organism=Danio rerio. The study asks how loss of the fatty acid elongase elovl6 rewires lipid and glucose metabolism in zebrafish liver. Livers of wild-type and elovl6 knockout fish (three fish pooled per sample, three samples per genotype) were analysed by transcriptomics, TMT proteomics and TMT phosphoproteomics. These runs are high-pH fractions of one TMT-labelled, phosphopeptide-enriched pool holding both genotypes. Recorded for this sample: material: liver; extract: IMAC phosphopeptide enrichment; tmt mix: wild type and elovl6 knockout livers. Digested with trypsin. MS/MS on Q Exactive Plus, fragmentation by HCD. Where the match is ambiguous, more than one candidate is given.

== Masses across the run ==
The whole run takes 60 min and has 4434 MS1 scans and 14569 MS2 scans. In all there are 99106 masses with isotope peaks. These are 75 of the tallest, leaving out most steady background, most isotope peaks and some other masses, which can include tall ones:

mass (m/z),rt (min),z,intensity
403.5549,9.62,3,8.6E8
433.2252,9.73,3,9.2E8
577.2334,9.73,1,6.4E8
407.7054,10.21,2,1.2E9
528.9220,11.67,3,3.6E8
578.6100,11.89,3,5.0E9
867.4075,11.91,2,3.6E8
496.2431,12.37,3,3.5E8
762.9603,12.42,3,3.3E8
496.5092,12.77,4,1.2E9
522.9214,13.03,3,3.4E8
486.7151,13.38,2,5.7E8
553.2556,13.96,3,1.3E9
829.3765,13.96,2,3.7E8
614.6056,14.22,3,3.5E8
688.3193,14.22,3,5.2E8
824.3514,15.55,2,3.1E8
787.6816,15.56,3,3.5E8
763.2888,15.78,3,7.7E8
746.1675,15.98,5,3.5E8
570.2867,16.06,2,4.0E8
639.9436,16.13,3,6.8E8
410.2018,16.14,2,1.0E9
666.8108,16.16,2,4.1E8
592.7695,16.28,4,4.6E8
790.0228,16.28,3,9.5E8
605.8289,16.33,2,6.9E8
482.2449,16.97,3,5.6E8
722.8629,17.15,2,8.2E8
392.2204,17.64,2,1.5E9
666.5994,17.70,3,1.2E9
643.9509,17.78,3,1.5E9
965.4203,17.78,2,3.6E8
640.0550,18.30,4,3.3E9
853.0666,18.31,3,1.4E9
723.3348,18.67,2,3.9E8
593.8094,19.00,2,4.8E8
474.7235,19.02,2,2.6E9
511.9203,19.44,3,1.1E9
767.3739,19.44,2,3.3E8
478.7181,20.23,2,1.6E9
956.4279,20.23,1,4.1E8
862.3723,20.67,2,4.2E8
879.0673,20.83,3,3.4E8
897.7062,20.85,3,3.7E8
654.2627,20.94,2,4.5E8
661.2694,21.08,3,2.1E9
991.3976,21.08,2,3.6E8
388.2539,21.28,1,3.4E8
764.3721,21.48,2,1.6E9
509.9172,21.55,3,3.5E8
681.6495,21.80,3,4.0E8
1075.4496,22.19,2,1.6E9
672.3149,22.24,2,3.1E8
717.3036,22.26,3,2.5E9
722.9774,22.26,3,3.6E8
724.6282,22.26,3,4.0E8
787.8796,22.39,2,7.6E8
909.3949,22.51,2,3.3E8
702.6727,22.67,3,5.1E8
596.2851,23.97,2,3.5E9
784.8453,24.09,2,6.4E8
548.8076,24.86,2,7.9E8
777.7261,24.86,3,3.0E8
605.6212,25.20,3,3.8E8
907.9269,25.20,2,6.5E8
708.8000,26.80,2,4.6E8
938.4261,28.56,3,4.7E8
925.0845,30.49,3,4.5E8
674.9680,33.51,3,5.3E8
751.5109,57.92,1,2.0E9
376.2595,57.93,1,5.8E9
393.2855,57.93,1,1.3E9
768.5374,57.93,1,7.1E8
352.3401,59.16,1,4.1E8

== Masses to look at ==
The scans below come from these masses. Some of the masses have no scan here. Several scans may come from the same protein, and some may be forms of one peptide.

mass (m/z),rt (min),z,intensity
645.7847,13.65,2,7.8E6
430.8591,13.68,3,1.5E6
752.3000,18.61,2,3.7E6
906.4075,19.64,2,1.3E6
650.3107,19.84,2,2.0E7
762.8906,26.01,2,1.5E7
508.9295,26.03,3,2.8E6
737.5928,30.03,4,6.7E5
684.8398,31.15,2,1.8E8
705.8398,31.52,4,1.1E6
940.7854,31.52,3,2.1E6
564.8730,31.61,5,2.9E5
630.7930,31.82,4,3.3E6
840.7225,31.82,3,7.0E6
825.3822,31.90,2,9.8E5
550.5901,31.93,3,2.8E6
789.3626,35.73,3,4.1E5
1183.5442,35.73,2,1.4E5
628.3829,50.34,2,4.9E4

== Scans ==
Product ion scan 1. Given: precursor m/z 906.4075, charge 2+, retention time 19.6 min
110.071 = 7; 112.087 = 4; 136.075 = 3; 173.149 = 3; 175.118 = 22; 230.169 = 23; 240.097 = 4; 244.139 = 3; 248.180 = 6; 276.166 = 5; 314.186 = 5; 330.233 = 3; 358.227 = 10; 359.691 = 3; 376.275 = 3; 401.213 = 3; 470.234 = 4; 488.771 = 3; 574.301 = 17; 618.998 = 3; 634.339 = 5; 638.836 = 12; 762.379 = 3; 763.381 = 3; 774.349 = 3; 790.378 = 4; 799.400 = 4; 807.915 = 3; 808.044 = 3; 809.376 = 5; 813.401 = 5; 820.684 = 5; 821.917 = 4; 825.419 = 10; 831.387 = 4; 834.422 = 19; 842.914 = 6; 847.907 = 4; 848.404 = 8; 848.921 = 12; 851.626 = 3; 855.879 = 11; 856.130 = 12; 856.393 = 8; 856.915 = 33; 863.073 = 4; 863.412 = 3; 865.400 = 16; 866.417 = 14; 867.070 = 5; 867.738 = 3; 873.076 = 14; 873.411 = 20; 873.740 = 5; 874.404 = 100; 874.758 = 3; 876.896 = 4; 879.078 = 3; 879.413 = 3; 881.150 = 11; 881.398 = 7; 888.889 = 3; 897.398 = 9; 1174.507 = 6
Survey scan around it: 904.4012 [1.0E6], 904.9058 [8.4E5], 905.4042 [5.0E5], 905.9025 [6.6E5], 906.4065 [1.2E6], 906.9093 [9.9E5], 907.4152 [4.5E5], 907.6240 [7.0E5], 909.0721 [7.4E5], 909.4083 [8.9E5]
Top candidate: [TMT6plex]-QTDSEM[Oxidation]TGY[Phospho]VVTR
Confidence: tentative
Assignments:
ion	m/z
immonium R-NH3	112.087
immonium Y	136.075
y1+	175.118
cleaved tag	230.169
y2+	276.166
a1+	330.233
b1+	358.227
b3+	574.301
a5+	762.379
y6+	774.349
b5+	790.378
b6-CH4SO+	873.411
p-CH4SO++	874.404
p-H2O++	897.398
y10-CH4SO+	1174.507

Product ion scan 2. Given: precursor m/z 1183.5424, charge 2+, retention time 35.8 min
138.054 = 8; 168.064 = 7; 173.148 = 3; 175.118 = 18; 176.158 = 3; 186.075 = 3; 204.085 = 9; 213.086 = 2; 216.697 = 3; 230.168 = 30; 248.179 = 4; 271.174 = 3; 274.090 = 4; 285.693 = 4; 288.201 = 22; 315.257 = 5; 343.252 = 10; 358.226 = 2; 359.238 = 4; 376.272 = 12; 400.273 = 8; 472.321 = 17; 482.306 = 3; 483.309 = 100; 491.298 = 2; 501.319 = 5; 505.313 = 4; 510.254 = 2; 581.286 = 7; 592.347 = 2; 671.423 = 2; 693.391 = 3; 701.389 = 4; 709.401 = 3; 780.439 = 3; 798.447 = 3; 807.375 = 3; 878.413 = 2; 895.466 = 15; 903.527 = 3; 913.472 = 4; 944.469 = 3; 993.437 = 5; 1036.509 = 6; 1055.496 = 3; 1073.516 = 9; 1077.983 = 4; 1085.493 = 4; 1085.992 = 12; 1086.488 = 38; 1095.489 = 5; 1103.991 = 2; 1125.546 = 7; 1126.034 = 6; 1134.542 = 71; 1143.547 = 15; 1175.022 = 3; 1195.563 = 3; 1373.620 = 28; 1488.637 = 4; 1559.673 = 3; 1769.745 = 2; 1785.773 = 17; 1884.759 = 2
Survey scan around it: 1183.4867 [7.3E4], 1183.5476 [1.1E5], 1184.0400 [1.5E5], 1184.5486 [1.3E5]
Top candidate: [TMT6plex]-LGT[Phospho]PEAN[Deamidated]GQDENENDLALR
Confidence: fairly confident
Assignments:
ion	m/z
y1+	175.118
cleaved tag	230.168
y2-NH3+	271.174
y2+	288.201
a1+	315.257
b1+	343.252
y3+	359.238
b2+	400.273
y4+	472.321
b3-H3PO4+	483.309
b3+	581.286
y6+	701.389
b5-H3PO4+	709.401
b6-H3PO4+	780.439
b5+	807.375
b6+	878.413
b7-H3PO4+	895.466
y8+	944.469
b7+	993.437
y9-H2O+	1055.496
y9+	1073.516
p-H3PO4++	1134.542
p-NH3++	1175.022
b10-H3PO4+	1195.563
y12+	1373.620
y13+	1488.637
y14+	1559.673
y16+	1785.773

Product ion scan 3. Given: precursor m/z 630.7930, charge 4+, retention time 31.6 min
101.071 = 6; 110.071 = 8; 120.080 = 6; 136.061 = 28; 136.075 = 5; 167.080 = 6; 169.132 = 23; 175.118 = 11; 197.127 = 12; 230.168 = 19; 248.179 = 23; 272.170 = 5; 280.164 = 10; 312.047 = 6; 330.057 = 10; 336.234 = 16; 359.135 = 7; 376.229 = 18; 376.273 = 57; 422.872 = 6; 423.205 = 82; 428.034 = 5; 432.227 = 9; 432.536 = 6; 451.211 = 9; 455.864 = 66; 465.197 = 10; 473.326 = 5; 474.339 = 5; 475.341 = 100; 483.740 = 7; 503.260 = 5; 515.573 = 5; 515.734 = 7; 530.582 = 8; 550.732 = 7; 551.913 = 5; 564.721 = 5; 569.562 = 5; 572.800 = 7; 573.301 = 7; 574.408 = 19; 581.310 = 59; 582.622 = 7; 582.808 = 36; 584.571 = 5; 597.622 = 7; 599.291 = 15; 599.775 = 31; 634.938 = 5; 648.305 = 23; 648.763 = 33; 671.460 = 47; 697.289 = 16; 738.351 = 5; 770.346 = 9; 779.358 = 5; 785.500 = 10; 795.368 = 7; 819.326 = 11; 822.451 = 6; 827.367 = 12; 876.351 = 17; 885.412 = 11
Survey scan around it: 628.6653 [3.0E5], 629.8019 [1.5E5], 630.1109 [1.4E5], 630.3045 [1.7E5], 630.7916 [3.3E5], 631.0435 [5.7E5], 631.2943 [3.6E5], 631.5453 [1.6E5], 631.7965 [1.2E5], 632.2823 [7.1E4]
Top candidate: [TMT6plex]-SDS[Phospho]REDEVS[Phospho]PPM[Oxidation]NPVVK[TMT6plex]
Confidence: fairly confident
Other possibilities: [TMT6plex]-S[Phospho]DSREDEVS[Phospho]PPM[Oxidation]NPVVK[TMT6plex] (doubtful)
Assignments under the best match:
ion	m/z
cleaved tag	230.168
y4++	336.234
PM[Oxidation]N internal	359.135
y1+	376.273
b2+	432.227
b6-H3PO4++	451.211
y2+	475.341
b7-H3PO4++	515.734
b7++	564.721
y3+	574.408
b9-H3PO4++	648.763
y4+	671.460
b10-H3PO4++	697.289
y5+	785.500
b12-H3PO4++	819.326
b13-H3PO4++	876.351

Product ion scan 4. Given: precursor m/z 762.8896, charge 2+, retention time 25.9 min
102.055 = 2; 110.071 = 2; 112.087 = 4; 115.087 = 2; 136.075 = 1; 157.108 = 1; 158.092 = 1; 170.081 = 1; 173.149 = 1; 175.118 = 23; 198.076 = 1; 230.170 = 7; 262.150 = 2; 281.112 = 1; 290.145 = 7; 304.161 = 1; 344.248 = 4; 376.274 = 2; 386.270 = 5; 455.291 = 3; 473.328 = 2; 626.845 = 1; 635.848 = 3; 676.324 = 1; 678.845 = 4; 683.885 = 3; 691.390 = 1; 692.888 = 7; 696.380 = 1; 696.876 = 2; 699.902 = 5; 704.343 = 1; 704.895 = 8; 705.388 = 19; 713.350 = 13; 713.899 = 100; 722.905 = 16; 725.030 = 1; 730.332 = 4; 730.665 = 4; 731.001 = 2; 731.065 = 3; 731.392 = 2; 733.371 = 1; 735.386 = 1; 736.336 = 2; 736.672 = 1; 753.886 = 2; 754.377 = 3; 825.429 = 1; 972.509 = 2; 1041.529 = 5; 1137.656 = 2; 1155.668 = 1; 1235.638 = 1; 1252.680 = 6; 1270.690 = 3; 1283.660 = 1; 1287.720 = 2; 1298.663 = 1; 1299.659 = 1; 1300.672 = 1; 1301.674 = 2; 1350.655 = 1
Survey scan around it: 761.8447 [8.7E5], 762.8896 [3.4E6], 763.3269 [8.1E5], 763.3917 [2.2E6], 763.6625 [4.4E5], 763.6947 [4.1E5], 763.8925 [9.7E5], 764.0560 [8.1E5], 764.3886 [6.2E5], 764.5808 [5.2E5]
Top candidate: [TMT6plex]-RS[Phospho]LQQLAEDR
Confidence: tentative
Assignments:
ion	m/z
immonium E	102.055
immonium R-NH3	112.087
y1-H2O+	157.108
y1-NH3+	158.092
y1+	175.118
cleaved tag	230.170
y2+	290.145
b1+	386.270
b2-H3PO4+	455.291
b9-H3PO4++	626.845
y6-H2O+	713.350
p-H3PO4++	713.899
p-H2O++	753.886
p-NH3++	754.377
y8+	972.509
y9-H3PO4+	1041.529
b8-H3PO4+	1137.656
b8+	1235.638
b9-H3PO4+	1252.680
b9+	1350.655

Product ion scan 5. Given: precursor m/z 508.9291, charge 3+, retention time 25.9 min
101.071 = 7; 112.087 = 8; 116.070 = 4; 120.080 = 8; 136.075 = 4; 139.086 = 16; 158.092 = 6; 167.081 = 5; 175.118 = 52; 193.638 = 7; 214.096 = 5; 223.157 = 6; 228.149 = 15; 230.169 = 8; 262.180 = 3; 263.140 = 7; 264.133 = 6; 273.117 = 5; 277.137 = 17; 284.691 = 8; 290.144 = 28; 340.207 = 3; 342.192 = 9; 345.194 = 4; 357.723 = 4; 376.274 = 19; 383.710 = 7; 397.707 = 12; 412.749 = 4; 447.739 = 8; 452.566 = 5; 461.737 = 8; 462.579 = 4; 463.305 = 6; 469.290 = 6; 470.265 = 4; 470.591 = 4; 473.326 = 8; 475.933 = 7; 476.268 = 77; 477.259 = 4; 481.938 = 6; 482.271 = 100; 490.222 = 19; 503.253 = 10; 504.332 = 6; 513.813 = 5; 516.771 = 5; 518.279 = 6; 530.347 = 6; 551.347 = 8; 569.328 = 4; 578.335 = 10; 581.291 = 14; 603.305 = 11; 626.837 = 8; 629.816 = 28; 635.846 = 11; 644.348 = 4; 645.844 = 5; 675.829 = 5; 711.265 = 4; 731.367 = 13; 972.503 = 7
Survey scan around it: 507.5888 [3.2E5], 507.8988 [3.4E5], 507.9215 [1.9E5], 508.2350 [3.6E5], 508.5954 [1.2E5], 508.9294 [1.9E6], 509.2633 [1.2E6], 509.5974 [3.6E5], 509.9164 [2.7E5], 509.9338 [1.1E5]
Top candidate: [TMT6plex]-RS[Phospho]LQQLAEDR
Confidence: confident
Assignments:
ion	m/z
immonium Q	101.071
immonium R-NH3	112.087
y1-NH3+	158.092
y1+	175.118
b1++	193.638
b2-H3PO4++	228.149
cleaved tag	230.169
y2-NH3+	273.117
b2++	277.137
b3-H3PO4++	284.691
y2+	290.144
b4++	397.707
b5-H3PO4++	412.749
b5++	461.737
b6-H3PO4++	469.290
p-H3PO4+++	476.268
y4+	490.222
p-NH3+++	503.253
b6++	518.279
b8-H3PO4++	569.328
y5+	603.305
b9-H3PO4++	626.837
b9++	675.829
y6+	731.367
y8+	972.503

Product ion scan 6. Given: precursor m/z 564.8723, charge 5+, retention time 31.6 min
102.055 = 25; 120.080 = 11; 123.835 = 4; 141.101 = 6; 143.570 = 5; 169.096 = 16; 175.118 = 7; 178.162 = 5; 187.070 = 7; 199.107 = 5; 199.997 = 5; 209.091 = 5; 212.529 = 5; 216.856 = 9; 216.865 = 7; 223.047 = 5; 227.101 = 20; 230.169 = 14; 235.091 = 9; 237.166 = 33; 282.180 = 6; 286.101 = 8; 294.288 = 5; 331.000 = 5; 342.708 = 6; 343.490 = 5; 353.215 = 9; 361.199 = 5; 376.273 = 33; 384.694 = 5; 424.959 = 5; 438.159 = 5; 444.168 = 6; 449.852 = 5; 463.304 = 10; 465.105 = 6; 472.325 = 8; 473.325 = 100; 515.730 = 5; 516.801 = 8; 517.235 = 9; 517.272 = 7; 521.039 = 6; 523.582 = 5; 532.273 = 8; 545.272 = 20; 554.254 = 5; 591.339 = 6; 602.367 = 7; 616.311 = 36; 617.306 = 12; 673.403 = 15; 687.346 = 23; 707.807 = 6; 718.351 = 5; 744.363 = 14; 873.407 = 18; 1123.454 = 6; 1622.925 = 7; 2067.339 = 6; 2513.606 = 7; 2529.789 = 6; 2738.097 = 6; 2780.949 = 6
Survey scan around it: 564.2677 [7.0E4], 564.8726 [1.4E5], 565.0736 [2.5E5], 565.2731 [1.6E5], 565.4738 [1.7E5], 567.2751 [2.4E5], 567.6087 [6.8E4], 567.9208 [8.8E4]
Top candidate: [TMT6plex]-GEEAAGEAS[Phospho]GSQEQPEPALAEPK[TMT6plex]
Confidence: tentative
Other possibilities: [TMT6plex]-GEEAAGEASGS[Phospho]QEQPEPALAEPK[TMT6plex] (doubtful)
Assignments under the best match:
ion	m/z
immonium E	102.055
PA-CO internal	141.101
PA internal	169.096
GE internal	187.070
PE-CO internal	199.107
PE-H2O internal	209.091
PE internal	227.101
cleaved tag	230.169
y2++	237.166
PAL internal	282.180
PALA internal	353.215
y1+	376.273
y2+	473.325
b3+	545.272
y3+	602.367
b4+	616.311
y4+	673.403
b5+	687.346
b6+	744.363
b7+	873.407

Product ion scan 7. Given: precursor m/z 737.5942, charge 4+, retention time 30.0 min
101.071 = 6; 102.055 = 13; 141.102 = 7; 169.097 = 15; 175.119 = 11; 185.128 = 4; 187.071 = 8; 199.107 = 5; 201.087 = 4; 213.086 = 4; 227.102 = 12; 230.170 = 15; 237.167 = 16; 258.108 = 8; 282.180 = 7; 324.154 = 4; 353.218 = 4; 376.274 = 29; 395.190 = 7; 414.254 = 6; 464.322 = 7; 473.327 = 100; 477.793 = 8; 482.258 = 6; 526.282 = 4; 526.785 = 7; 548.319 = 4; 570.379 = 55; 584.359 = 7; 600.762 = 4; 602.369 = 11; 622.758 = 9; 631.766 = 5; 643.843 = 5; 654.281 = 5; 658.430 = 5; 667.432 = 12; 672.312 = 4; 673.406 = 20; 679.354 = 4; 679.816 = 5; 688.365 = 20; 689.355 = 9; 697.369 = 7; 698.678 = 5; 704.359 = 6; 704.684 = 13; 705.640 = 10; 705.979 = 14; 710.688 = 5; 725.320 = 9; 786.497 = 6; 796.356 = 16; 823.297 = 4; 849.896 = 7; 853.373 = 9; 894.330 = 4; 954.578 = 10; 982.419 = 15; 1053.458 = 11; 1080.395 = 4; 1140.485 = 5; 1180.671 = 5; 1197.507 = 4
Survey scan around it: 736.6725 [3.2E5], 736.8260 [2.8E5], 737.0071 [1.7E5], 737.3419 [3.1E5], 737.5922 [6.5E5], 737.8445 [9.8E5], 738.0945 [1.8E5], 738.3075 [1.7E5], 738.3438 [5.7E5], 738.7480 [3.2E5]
Top candidate: [Acetyl]-S[Phospho]ARGEEAAGEASGSQEQPEPALAEPK[TMT6plex]
Confidence: confident
Assignments:
ion	m/z
immonium Q	101.071
immonium E	102.055
PA-CO internal	141.102
PA internal	169.097
AL internal	185.128
GE internal	187.071
PE-CO internal	199.107
EA internal	201.087
PE internal	227.102
cleaved tag	230.170
y2++	237.167
QE internal	258.108
PAL internal	282.180
PEP internal	324.154
PALA internal	353.218
y1+	376.274
PEPA internal	395.190
y2+	473.327
y7++	477.793
PALAE internal	482.258
y3-H2O+	584.359
y3+	602.369
b6-H3PO4+	654.281
y4+	673.406
b7-H3PO4+	725.320
y5+	786.497
b8-H3PO4+	796.356
b7+	823.297
b9-H3PO4+	853.373
b8+	894.330
y7+	954.578
b10-H3PO4+	982.419
b11-H3PO4+	1053.458
b10+	1080.395
b12-H3PO4+	1140.485
y9+	1180.671
b13-H3PO4+	1197.507

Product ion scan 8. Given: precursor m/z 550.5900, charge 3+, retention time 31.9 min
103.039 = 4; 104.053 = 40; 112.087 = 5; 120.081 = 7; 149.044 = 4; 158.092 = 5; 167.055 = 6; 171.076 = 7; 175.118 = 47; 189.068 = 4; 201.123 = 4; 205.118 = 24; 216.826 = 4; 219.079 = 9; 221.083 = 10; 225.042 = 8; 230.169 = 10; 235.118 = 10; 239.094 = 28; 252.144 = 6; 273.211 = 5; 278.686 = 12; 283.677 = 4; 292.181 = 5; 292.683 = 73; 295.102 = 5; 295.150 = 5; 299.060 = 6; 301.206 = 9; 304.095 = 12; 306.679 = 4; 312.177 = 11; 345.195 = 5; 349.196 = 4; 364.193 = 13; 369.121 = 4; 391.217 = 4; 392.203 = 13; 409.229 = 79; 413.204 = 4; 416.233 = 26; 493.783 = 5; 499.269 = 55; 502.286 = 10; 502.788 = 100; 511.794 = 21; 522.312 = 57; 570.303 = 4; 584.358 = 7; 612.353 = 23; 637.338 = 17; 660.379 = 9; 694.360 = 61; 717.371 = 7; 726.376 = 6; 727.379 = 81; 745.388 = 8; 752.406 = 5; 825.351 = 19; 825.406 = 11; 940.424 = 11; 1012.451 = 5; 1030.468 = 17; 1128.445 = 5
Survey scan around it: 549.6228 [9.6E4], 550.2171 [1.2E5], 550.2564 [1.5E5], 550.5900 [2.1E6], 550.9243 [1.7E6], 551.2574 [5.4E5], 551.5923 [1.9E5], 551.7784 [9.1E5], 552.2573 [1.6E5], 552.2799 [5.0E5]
Top candidate: [TMT6plex]-ADT[Phospho]LDMGDLPHR
Confidence: confident
Assignments:
ion	m/z
immonium M	104.053
immonium R-NH3	112.087
y1-NH3+	158.092
y1+	175.118
MG internal	189.068
y3++	205.118
cleaved tag	230.169
PH internal	235.118
a1+	273.211
T[Phospho]L internal	295.102
y2-NH3+	295.150
b1+	301.206
DMG internal	304.095
y2+	312.177
y3-H2O+	391.217
y3-NH3+	392.203
y3+	409.229
y7++	413.204
b2+	416.233
b3-H3PO4+	499.269
y4+	522.312
b4-H3PO4+	612.353
y5+	637.338
y6+	694.360
b5-H3PO4+	727.379
b5+	825.351
y7+	825.406
y8+	940.424
b8-H3PO4+	1030.468
b8+	1128.445

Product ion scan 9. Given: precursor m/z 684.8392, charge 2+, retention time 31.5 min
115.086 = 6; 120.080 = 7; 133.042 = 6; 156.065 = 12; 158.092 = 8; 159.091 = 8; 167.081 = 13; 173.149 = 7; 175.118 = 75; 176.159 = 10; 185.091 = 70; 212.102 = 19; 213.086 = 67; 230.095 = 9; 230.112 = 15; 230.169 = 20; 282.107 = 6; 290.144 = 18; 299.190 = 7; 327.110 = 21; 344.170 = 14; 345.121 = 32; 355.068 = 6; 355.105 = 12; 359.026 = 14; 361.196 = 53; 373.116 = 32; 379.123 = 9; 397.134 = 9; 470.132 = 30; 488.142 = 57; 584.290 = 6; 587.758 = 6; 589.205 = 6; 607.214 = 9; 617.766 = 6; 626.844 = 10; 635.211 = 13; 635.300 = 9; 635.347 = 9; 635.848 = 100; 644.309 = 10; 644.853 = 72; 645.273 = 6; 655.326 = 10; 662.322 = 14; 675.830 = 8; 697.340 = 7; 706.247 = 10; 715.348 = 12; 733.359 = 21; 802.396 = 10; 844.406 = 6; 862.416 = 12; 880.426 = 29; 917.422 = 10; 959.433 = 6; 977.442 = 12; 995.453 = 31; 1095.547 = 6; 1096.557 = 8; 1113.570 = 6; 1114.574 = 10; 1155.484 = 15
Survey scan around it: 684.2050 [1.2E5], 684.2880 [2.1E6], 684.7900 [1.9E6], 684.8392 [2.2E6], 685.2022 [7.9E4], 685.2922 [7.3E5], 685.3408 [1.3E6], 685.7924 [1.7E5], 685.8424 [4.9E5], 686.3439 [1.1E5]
Top candidate: [TMT6plex]-S[Phospho]LQQLAEDR
Confidence: fairly confident
Assignments:
ion	m/z
y1-NH3+	158.092
y1+	175.118
cleaved tag	230.169
y2+	290.144
p-H3PO4++	635.848
p-H2O++	675.830
b5-NH3+	862.416

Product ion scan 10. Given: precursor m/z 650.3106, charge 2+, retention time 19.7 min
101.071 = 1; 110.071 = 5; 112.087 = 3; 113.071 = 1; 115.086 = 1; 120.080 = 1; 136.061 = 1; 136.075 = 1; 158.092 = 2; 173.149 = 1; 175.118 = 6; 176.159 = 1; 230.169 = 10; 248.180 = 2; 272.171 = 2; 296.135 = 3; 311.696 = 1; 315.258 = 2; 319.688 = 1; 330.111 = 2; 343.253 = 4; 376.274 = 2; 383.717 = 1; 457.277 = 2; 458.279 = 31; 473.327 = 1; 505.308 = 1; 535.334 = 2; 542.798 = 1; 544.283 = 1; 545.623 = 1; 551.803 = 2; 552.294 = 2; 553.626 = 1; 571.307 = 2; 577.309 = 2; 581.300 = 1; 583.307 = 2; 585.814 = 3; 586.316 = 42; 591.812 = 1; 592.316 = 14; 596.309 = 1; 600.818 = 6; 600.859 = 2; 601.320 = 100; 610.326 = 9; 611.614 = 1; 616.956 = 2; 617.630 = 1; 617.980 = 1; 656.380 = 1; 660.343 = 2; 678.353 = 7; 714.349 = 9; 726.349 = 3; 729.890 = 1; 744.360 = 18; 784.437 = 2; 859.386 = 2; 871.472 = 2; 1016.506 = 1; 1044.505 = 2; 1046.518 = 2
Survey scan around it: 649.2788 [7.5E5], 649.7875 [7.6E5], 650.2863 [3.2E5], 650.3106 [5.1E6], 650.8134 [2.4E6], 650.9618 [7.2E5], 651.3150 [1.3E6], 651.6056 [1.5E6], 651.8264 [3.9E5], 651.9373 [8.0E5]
Top candidate: [TMT6plex]-LDPTQSSS[Phospho]R
Confidence: tentative
Other possibilities: [TMT6plex]-LDPTQSS[Phospho]SR (tentative); [TMT6plex]-LDPTQS[Phospho]SSR (doubtful)
Assignments under the best match:
ion	m/z
immonium Q	101.071
immonium R-NH3	112.087
y1-NH3+	158.092
y1+	175.118
cleaved tag	230.169
a1+	315.258
b1+	343.253
b2+	458.279
p-H3PO4++	601.320
b4+	656.380
y7-H3PO4+	744.360
b5+	784.437
y8-H3PO4+	859.386
b6+	871.472

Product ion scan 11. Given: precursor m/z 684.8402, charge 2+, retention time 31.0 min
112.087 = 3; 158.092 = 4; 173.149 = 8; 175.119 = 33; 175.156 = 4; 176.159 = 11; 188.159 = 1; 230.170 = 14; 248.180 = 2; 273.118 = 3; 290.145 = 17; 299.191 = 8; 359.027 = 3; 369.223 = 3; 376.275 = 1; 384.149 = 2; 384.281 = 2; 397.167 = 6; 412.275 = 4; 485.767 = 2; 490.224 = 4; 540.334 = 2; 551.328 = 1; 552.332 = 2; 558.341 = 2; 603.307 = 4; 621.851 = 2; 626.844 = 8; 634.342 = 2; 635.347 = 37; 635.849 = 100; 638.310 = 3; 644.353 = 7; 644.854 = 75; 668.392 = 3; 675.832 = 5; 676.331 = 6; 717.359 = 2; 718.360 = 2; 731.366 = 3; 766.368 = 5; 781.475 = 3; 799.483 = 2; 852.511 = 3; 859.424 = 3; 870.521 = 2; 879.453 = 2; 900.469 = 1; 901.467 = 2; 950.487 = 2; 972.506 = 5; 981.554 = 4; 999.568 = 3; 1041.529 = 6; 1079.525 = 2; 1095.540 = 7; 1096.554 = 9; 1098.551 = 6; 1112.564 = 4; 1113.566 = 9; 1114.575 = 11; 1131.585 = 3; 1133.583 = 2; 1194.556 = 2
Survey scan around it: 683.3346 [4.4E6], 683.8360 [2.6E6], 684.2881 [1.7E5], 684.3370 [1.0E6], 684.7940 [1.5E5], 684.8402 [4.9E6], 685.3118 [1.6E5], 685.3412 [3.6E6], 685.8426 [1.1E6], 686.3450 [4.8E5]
Relative to scan 5, the neutral mass is about 156.10 Da lighter. Shared peaks include that scan's y1+, y2+, y4+, y5+, y6+ and y8+.
Top candidate: [TMT6plex]-S[Phospho]LQQLAEDR
Confidence: confident
Assignments:
ion	m/z
immonium R-NH3	112.087
y1-NH3+	158.092
y1+	175.119
cleaved tag	230.170
y2-NH3+	273.118
y2+	290.145
b1+	397.167
b2-H3PO4+	412.275
y4+	490.224
b3-H3PO4+	540.334
y5+	603.307
p-H3PO4++	635.849
b3+	638.310
b4-H3PO4+	668.392
p-H2O++	675.832
p-NH3++	676.331
y6+	731.366
b4+	766.368
b5-H3PO4+	781.475
b6-H3PO4+	852.511
y7+	859.424
b5+	879.453
b6+	950.487
y8+	972.506
b7-H3PO4+	981.554
b7+	1079.525
b8+	1194.556

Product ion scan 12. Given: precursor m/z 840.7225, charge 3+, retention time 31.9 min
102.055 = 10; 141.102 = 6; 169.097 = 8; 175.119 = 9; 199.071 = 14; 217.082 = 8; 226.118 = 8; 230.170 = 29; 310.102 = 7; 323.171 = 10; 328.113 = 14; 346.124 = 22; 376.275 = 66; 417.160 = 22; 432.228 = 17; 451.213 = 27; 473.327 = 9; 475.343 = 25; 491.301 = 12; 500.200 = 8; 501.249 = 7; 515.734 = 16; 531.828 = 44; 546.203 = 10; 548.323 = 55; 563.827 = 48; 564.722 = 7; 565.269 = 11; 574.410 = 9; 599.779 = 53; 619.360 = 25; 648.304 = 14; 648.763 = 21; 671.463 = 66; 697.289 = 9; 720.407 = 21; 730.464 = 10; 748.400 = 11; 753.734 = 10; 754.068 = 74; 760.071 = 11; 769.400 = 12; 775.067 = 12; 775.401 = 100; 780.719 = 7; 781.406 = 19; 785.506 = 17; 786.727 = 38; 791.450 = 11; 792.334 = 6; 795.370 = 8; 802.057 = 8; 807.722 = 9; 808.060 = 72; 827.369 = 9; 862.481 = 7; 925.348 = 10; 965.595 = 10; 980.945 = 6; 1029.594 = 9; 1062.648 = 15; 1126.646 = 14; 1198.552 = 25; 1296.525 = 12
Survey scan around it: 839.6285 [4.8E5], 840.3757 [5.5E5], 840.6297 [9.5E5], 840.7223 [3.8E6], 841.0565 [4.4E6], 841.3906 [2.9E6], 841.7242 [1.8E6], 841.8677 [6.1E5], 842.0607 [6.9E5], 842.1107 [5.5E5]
The same neutral mass as scan 3, in a different charge state and at about the same time. Shared peaks include scan 3's b2+, b7++, y1+, y2+, y3+, y4+ and y5+.
Top candidate: [TMT6plex]-SDS[Phospho]REDEVS[Phospho]PPM[Oxidation]NPVVK[TMT6plex]
Confidence: fairly confident
Assignments:
ion	m/z
immonium E	102.055
cleaved tag	230.170
y1+	376.275
b2+	432.228
b6-H3PO4++	451.213
y2+	475.343
b6++	500.200
b3-H3PO4+	501.249
b7-H3PO4++	515.734
y8-CH4SO++	531.828
y8++	563.827
b7++	564.722
b8-H3PO4++	565.269
y3+	574.410
b9-H3PO4++	648.763
y4+	671.463
b10-H3PO4++	697.289
y5+	785.506
p-H3PO4+++	808.060
b13++	925.348
y7-CH4SO+	965.595
y7+	1029.594
y8-CH4SO+	1062.648
y8+	1126.646
b9-H3PO4+	1296.525

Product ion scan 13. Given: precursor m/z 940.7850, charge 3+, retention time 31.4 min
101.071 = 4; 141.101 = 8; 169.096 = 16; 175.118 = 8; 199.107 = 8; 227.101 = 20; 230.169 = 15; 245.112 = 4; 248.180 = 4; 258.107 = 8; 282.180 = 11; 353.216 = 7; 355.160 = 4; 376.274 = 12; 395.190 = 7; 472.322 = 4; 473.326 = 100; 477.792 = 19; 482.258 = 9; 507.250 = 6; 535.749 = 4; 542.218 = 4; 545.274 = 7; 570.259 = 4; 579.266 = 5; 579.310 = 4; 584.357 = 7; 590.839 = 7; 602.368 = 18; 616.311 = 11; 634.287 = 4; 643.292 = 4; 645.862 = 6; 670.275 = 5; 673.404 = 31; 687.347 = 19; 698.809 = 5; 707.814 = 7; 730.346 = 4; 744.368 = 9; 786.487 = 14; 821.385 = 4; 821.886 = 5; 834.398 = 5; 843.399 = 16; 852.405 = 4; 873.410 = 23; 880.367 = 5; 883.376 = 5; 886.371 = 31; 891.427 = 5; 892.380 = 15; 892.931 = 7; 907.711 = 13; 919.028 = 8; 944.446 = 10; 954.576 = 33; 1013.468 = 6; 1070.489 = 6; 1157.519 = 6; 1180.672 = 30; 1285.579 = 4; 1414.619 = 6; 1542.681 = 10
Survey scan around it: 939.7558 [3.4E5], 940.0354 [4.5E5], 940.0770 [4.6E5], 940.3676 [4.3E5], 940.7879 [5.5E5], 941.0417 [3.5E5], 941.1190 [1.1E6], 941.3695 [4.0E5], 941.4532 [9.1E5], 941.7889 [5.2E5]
Against scan 7, the neutral mass is about 127.01 Da lighter. Recurring here: scan 7's y1+, y2+, y3+, y4+, y5+, y7+, y7++ and y9+.
Top candidate: [TMT6plex]-GEEAAGEAS[Phospho]GSQEQPEPALAEPK[TMT6plex]
Confidence: fairly confident
Assignments:
ion	m/z
immonium Q	101.071
PA-CO internal	141.101
PA internal	169.096
PE-CO internal	199.107
PE internal	227.101
cleaved tag	230.169
QE internal	258.107
PAL internal	282.180
PALA internal	353.216
EQP internal	355.160
y1+	376.274
PEPA internal	395.190
y2+	473.326
y7++	477.792
PALAE internal	482.258
b3+	545.274
PEPALA internal	579.310
y3-H2O+	584.357
y9++	590.839
y3+	602.368
b4+	616.311
y10-H2O++	645.862
y4+	673.404
b5+	687.347
b6+	744.368
y5+	786.487
b7+	873.410
b8+	944.446
y7+	954.576
b9-H3PO4+	1013.468
b10-H3PO4+	1070.489
b11-H3PO4+	1157.519
y9+	1180.672
b12-H3PO4+	1285.579
b13-H3PO4+	1414.619
b14-H3PO4+	1542.681

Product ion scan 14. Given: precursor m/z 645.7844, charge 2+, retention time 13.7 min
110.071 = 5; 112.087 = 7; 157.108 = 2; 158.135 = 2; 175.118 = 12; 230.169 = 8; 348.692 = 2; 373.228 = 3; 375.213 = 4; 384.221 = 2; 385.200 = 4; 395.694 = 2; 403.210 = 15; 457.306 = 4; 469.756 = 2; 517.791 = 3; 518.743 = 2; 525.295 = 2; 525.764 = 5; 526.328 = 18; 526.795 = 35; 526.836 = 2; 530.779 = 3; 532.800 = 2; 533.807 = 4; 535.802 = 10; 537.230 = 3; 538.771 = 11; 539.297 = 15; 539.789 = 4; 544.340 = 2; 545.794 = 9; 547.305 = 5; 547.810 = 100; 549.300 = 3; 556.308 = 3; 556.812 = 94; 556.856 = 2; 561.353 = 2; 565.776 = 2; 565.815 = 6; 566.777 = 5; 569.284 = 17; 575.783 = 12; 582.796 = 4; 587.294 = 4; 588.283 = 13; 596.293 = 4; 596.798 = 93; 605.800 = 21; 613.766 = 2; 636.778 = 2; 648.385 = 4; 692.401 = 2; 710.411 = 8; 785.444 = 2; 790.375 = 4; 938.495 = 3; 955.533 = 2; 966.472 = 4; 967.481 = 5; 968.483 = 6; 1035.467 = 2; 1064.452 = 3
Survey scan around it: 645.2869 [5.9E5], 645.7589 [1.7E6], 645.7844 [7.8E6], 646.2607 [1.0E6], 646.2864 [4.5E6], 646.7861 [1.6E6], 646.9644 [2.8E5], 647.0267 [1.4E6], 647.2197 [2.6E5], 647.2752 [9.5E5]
Top candidate: [TMT6plex]-ARS[Phospho]PS[Phospho]PMR
Confidence: confident
Assignments:
ion	m/z
immonium R-NH3	112.087
y1-H2O+	157.108
y1+	175.118
cleaved tag	230.169
y3-H2O+	385.200
b5-H3PO4++	395.694
y3+	403.210
b2+	457.306
b3-H3PO4+	526.328
y5-H3PO4+	569.284
p-H3PO4++	596.798
p-H2O++	636.778
b5-H3PO4+	790.375

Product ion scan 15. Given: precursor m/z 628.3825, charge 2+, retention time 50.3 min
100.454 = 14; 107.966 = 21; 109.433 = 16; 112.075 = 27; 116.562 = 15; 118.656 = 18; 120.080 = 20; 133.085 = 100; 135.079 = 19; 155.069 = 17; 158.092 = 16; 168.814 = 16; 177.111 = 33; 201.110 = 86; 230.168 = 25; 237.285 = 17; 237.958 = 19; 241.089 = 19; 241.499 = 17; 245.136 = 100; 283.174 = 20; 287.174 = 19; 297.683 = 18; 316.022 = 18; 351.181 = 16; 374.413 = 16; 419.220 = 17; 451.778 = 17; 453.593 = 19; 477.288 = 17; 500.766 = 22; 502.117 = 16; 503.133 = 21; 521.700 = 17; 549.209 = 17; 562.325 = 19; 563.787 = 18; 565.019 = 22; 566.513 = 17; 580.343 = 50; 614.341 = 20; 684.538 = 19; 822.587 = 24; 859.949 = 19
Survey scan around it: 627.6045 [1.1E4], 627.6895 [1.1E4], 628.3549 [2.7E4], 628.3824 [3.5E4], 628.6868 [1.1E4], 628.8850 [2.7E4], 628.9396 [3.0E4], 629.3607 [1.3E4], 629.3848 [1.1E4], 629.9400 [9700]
Top candidate: no peptide assigned

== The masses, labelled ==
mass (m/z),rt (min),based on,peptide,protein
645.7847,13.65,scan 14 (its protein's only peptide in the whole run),[TMT6plex]-ARS[Phospho]PS[Phospho]PMR,carhsp1 (rests on one peptide)
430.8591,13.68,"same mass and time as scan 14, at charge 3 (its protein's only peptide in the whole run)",[TMT6plex]-ARS[Phospho]PS[Phospho]PMR,carhsp1 (rests on one peptide)
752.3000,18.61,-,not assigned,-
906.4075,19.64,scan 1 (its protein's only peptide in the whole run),[TMT6plex]-QTDSEM[Oxidation]TGY[Phospho]VVTR (uncertain),"mapk12, if the peptide is right (rests on one peptide)"
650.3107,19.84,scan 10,[TMT6plex]-LDPTQSSS[Phospho]R (site uncertain),sptan1
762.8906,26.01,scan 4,[TMT6plex]-RS[Phospho]LQQLAEDR (uncertain),"sptan1, if the peptide is right"
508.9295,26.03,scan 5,[TMT6plex]-RS[Phospho]LQQLAEDR,sptan1
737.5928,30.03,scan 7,[Acetyl]-S[Phospho]ARGEEAAGEASGSQEQPEPALAEPK[TMT6plex],hmga2
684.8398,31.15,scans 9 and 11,[TMT6plex]-S[Phospho]LQQLAEDR,sptan1
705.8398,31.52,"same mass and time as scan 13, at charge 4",[TMT6plex]-GEEAAGEAS[Phospho]GSQEQPEPALAEPK[TMT6plex],hmga2
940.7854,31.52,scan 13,[TMT6plex]-GEEAAGEAS[Phospho]GSQEQPEPALAEPK[TMT6plex],hmga2
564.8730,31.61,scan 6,[TMT6plex]-GEEAAGEAS[Phospho]GSQEQPEPALAEPK[TMT6plex] (site uncertain),hmga2
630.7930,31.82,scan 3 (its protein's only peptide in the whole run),[TMT6plex]-SDS[Phospho]REDEVS[Phospho]PPM[Oxidation]NPVVK[TMT6plex] (site uncertain),prkar1ab (rests on one peptide)
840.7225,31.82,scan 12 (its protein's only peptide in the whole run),[TMT6plex]-SDS[Phospho]REDEVS[Phospho]PPM[Oxidation]NPVVK[TMT6plex],prkar1ab (rests on one peptide)
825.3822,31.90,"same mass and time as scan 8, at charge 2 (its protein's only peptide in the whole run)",[TMT6plex]-ADT[Phospho]LDMGDLPHR,ehbp1 (rests on one peptide)
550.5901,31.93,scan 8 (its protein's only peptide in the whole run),[TMT6plex]-ADT[Phospho]LDMGDLPHR,ehbp1 (rests on one peptide)
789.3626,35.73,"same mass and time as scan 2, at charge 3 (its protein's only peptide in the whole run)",[TMT6plex]-LGT[Phospho]PEAN[Deamidated]GQDENENDLALR,zeb2a (rests on one peptide)
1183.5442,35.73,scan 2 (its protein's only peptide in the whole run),[TMT6plex]-LGT[Phospho]PEAN[Deamidated]GQDENENDLALR,zeb2a (rests on one peptide)
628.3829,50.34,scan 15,not assigned,-

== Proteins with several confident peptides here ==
- Scans 5, 9, 10 and 11: 3 peptides of Spectrin alpha chain, non-erythrocytic 1 (sptan1, A0A8M9PQF2). These scans cover residues 1024-1032 and 1219-1228 of its 2501 residues. Scan 4 may belong here too.
- Scans 6, 7 and 13: 2 peptides of High mobility group AT-hook 2 (hmga2, Q6P038). These scans cover residues 2-27 of its 110 residues.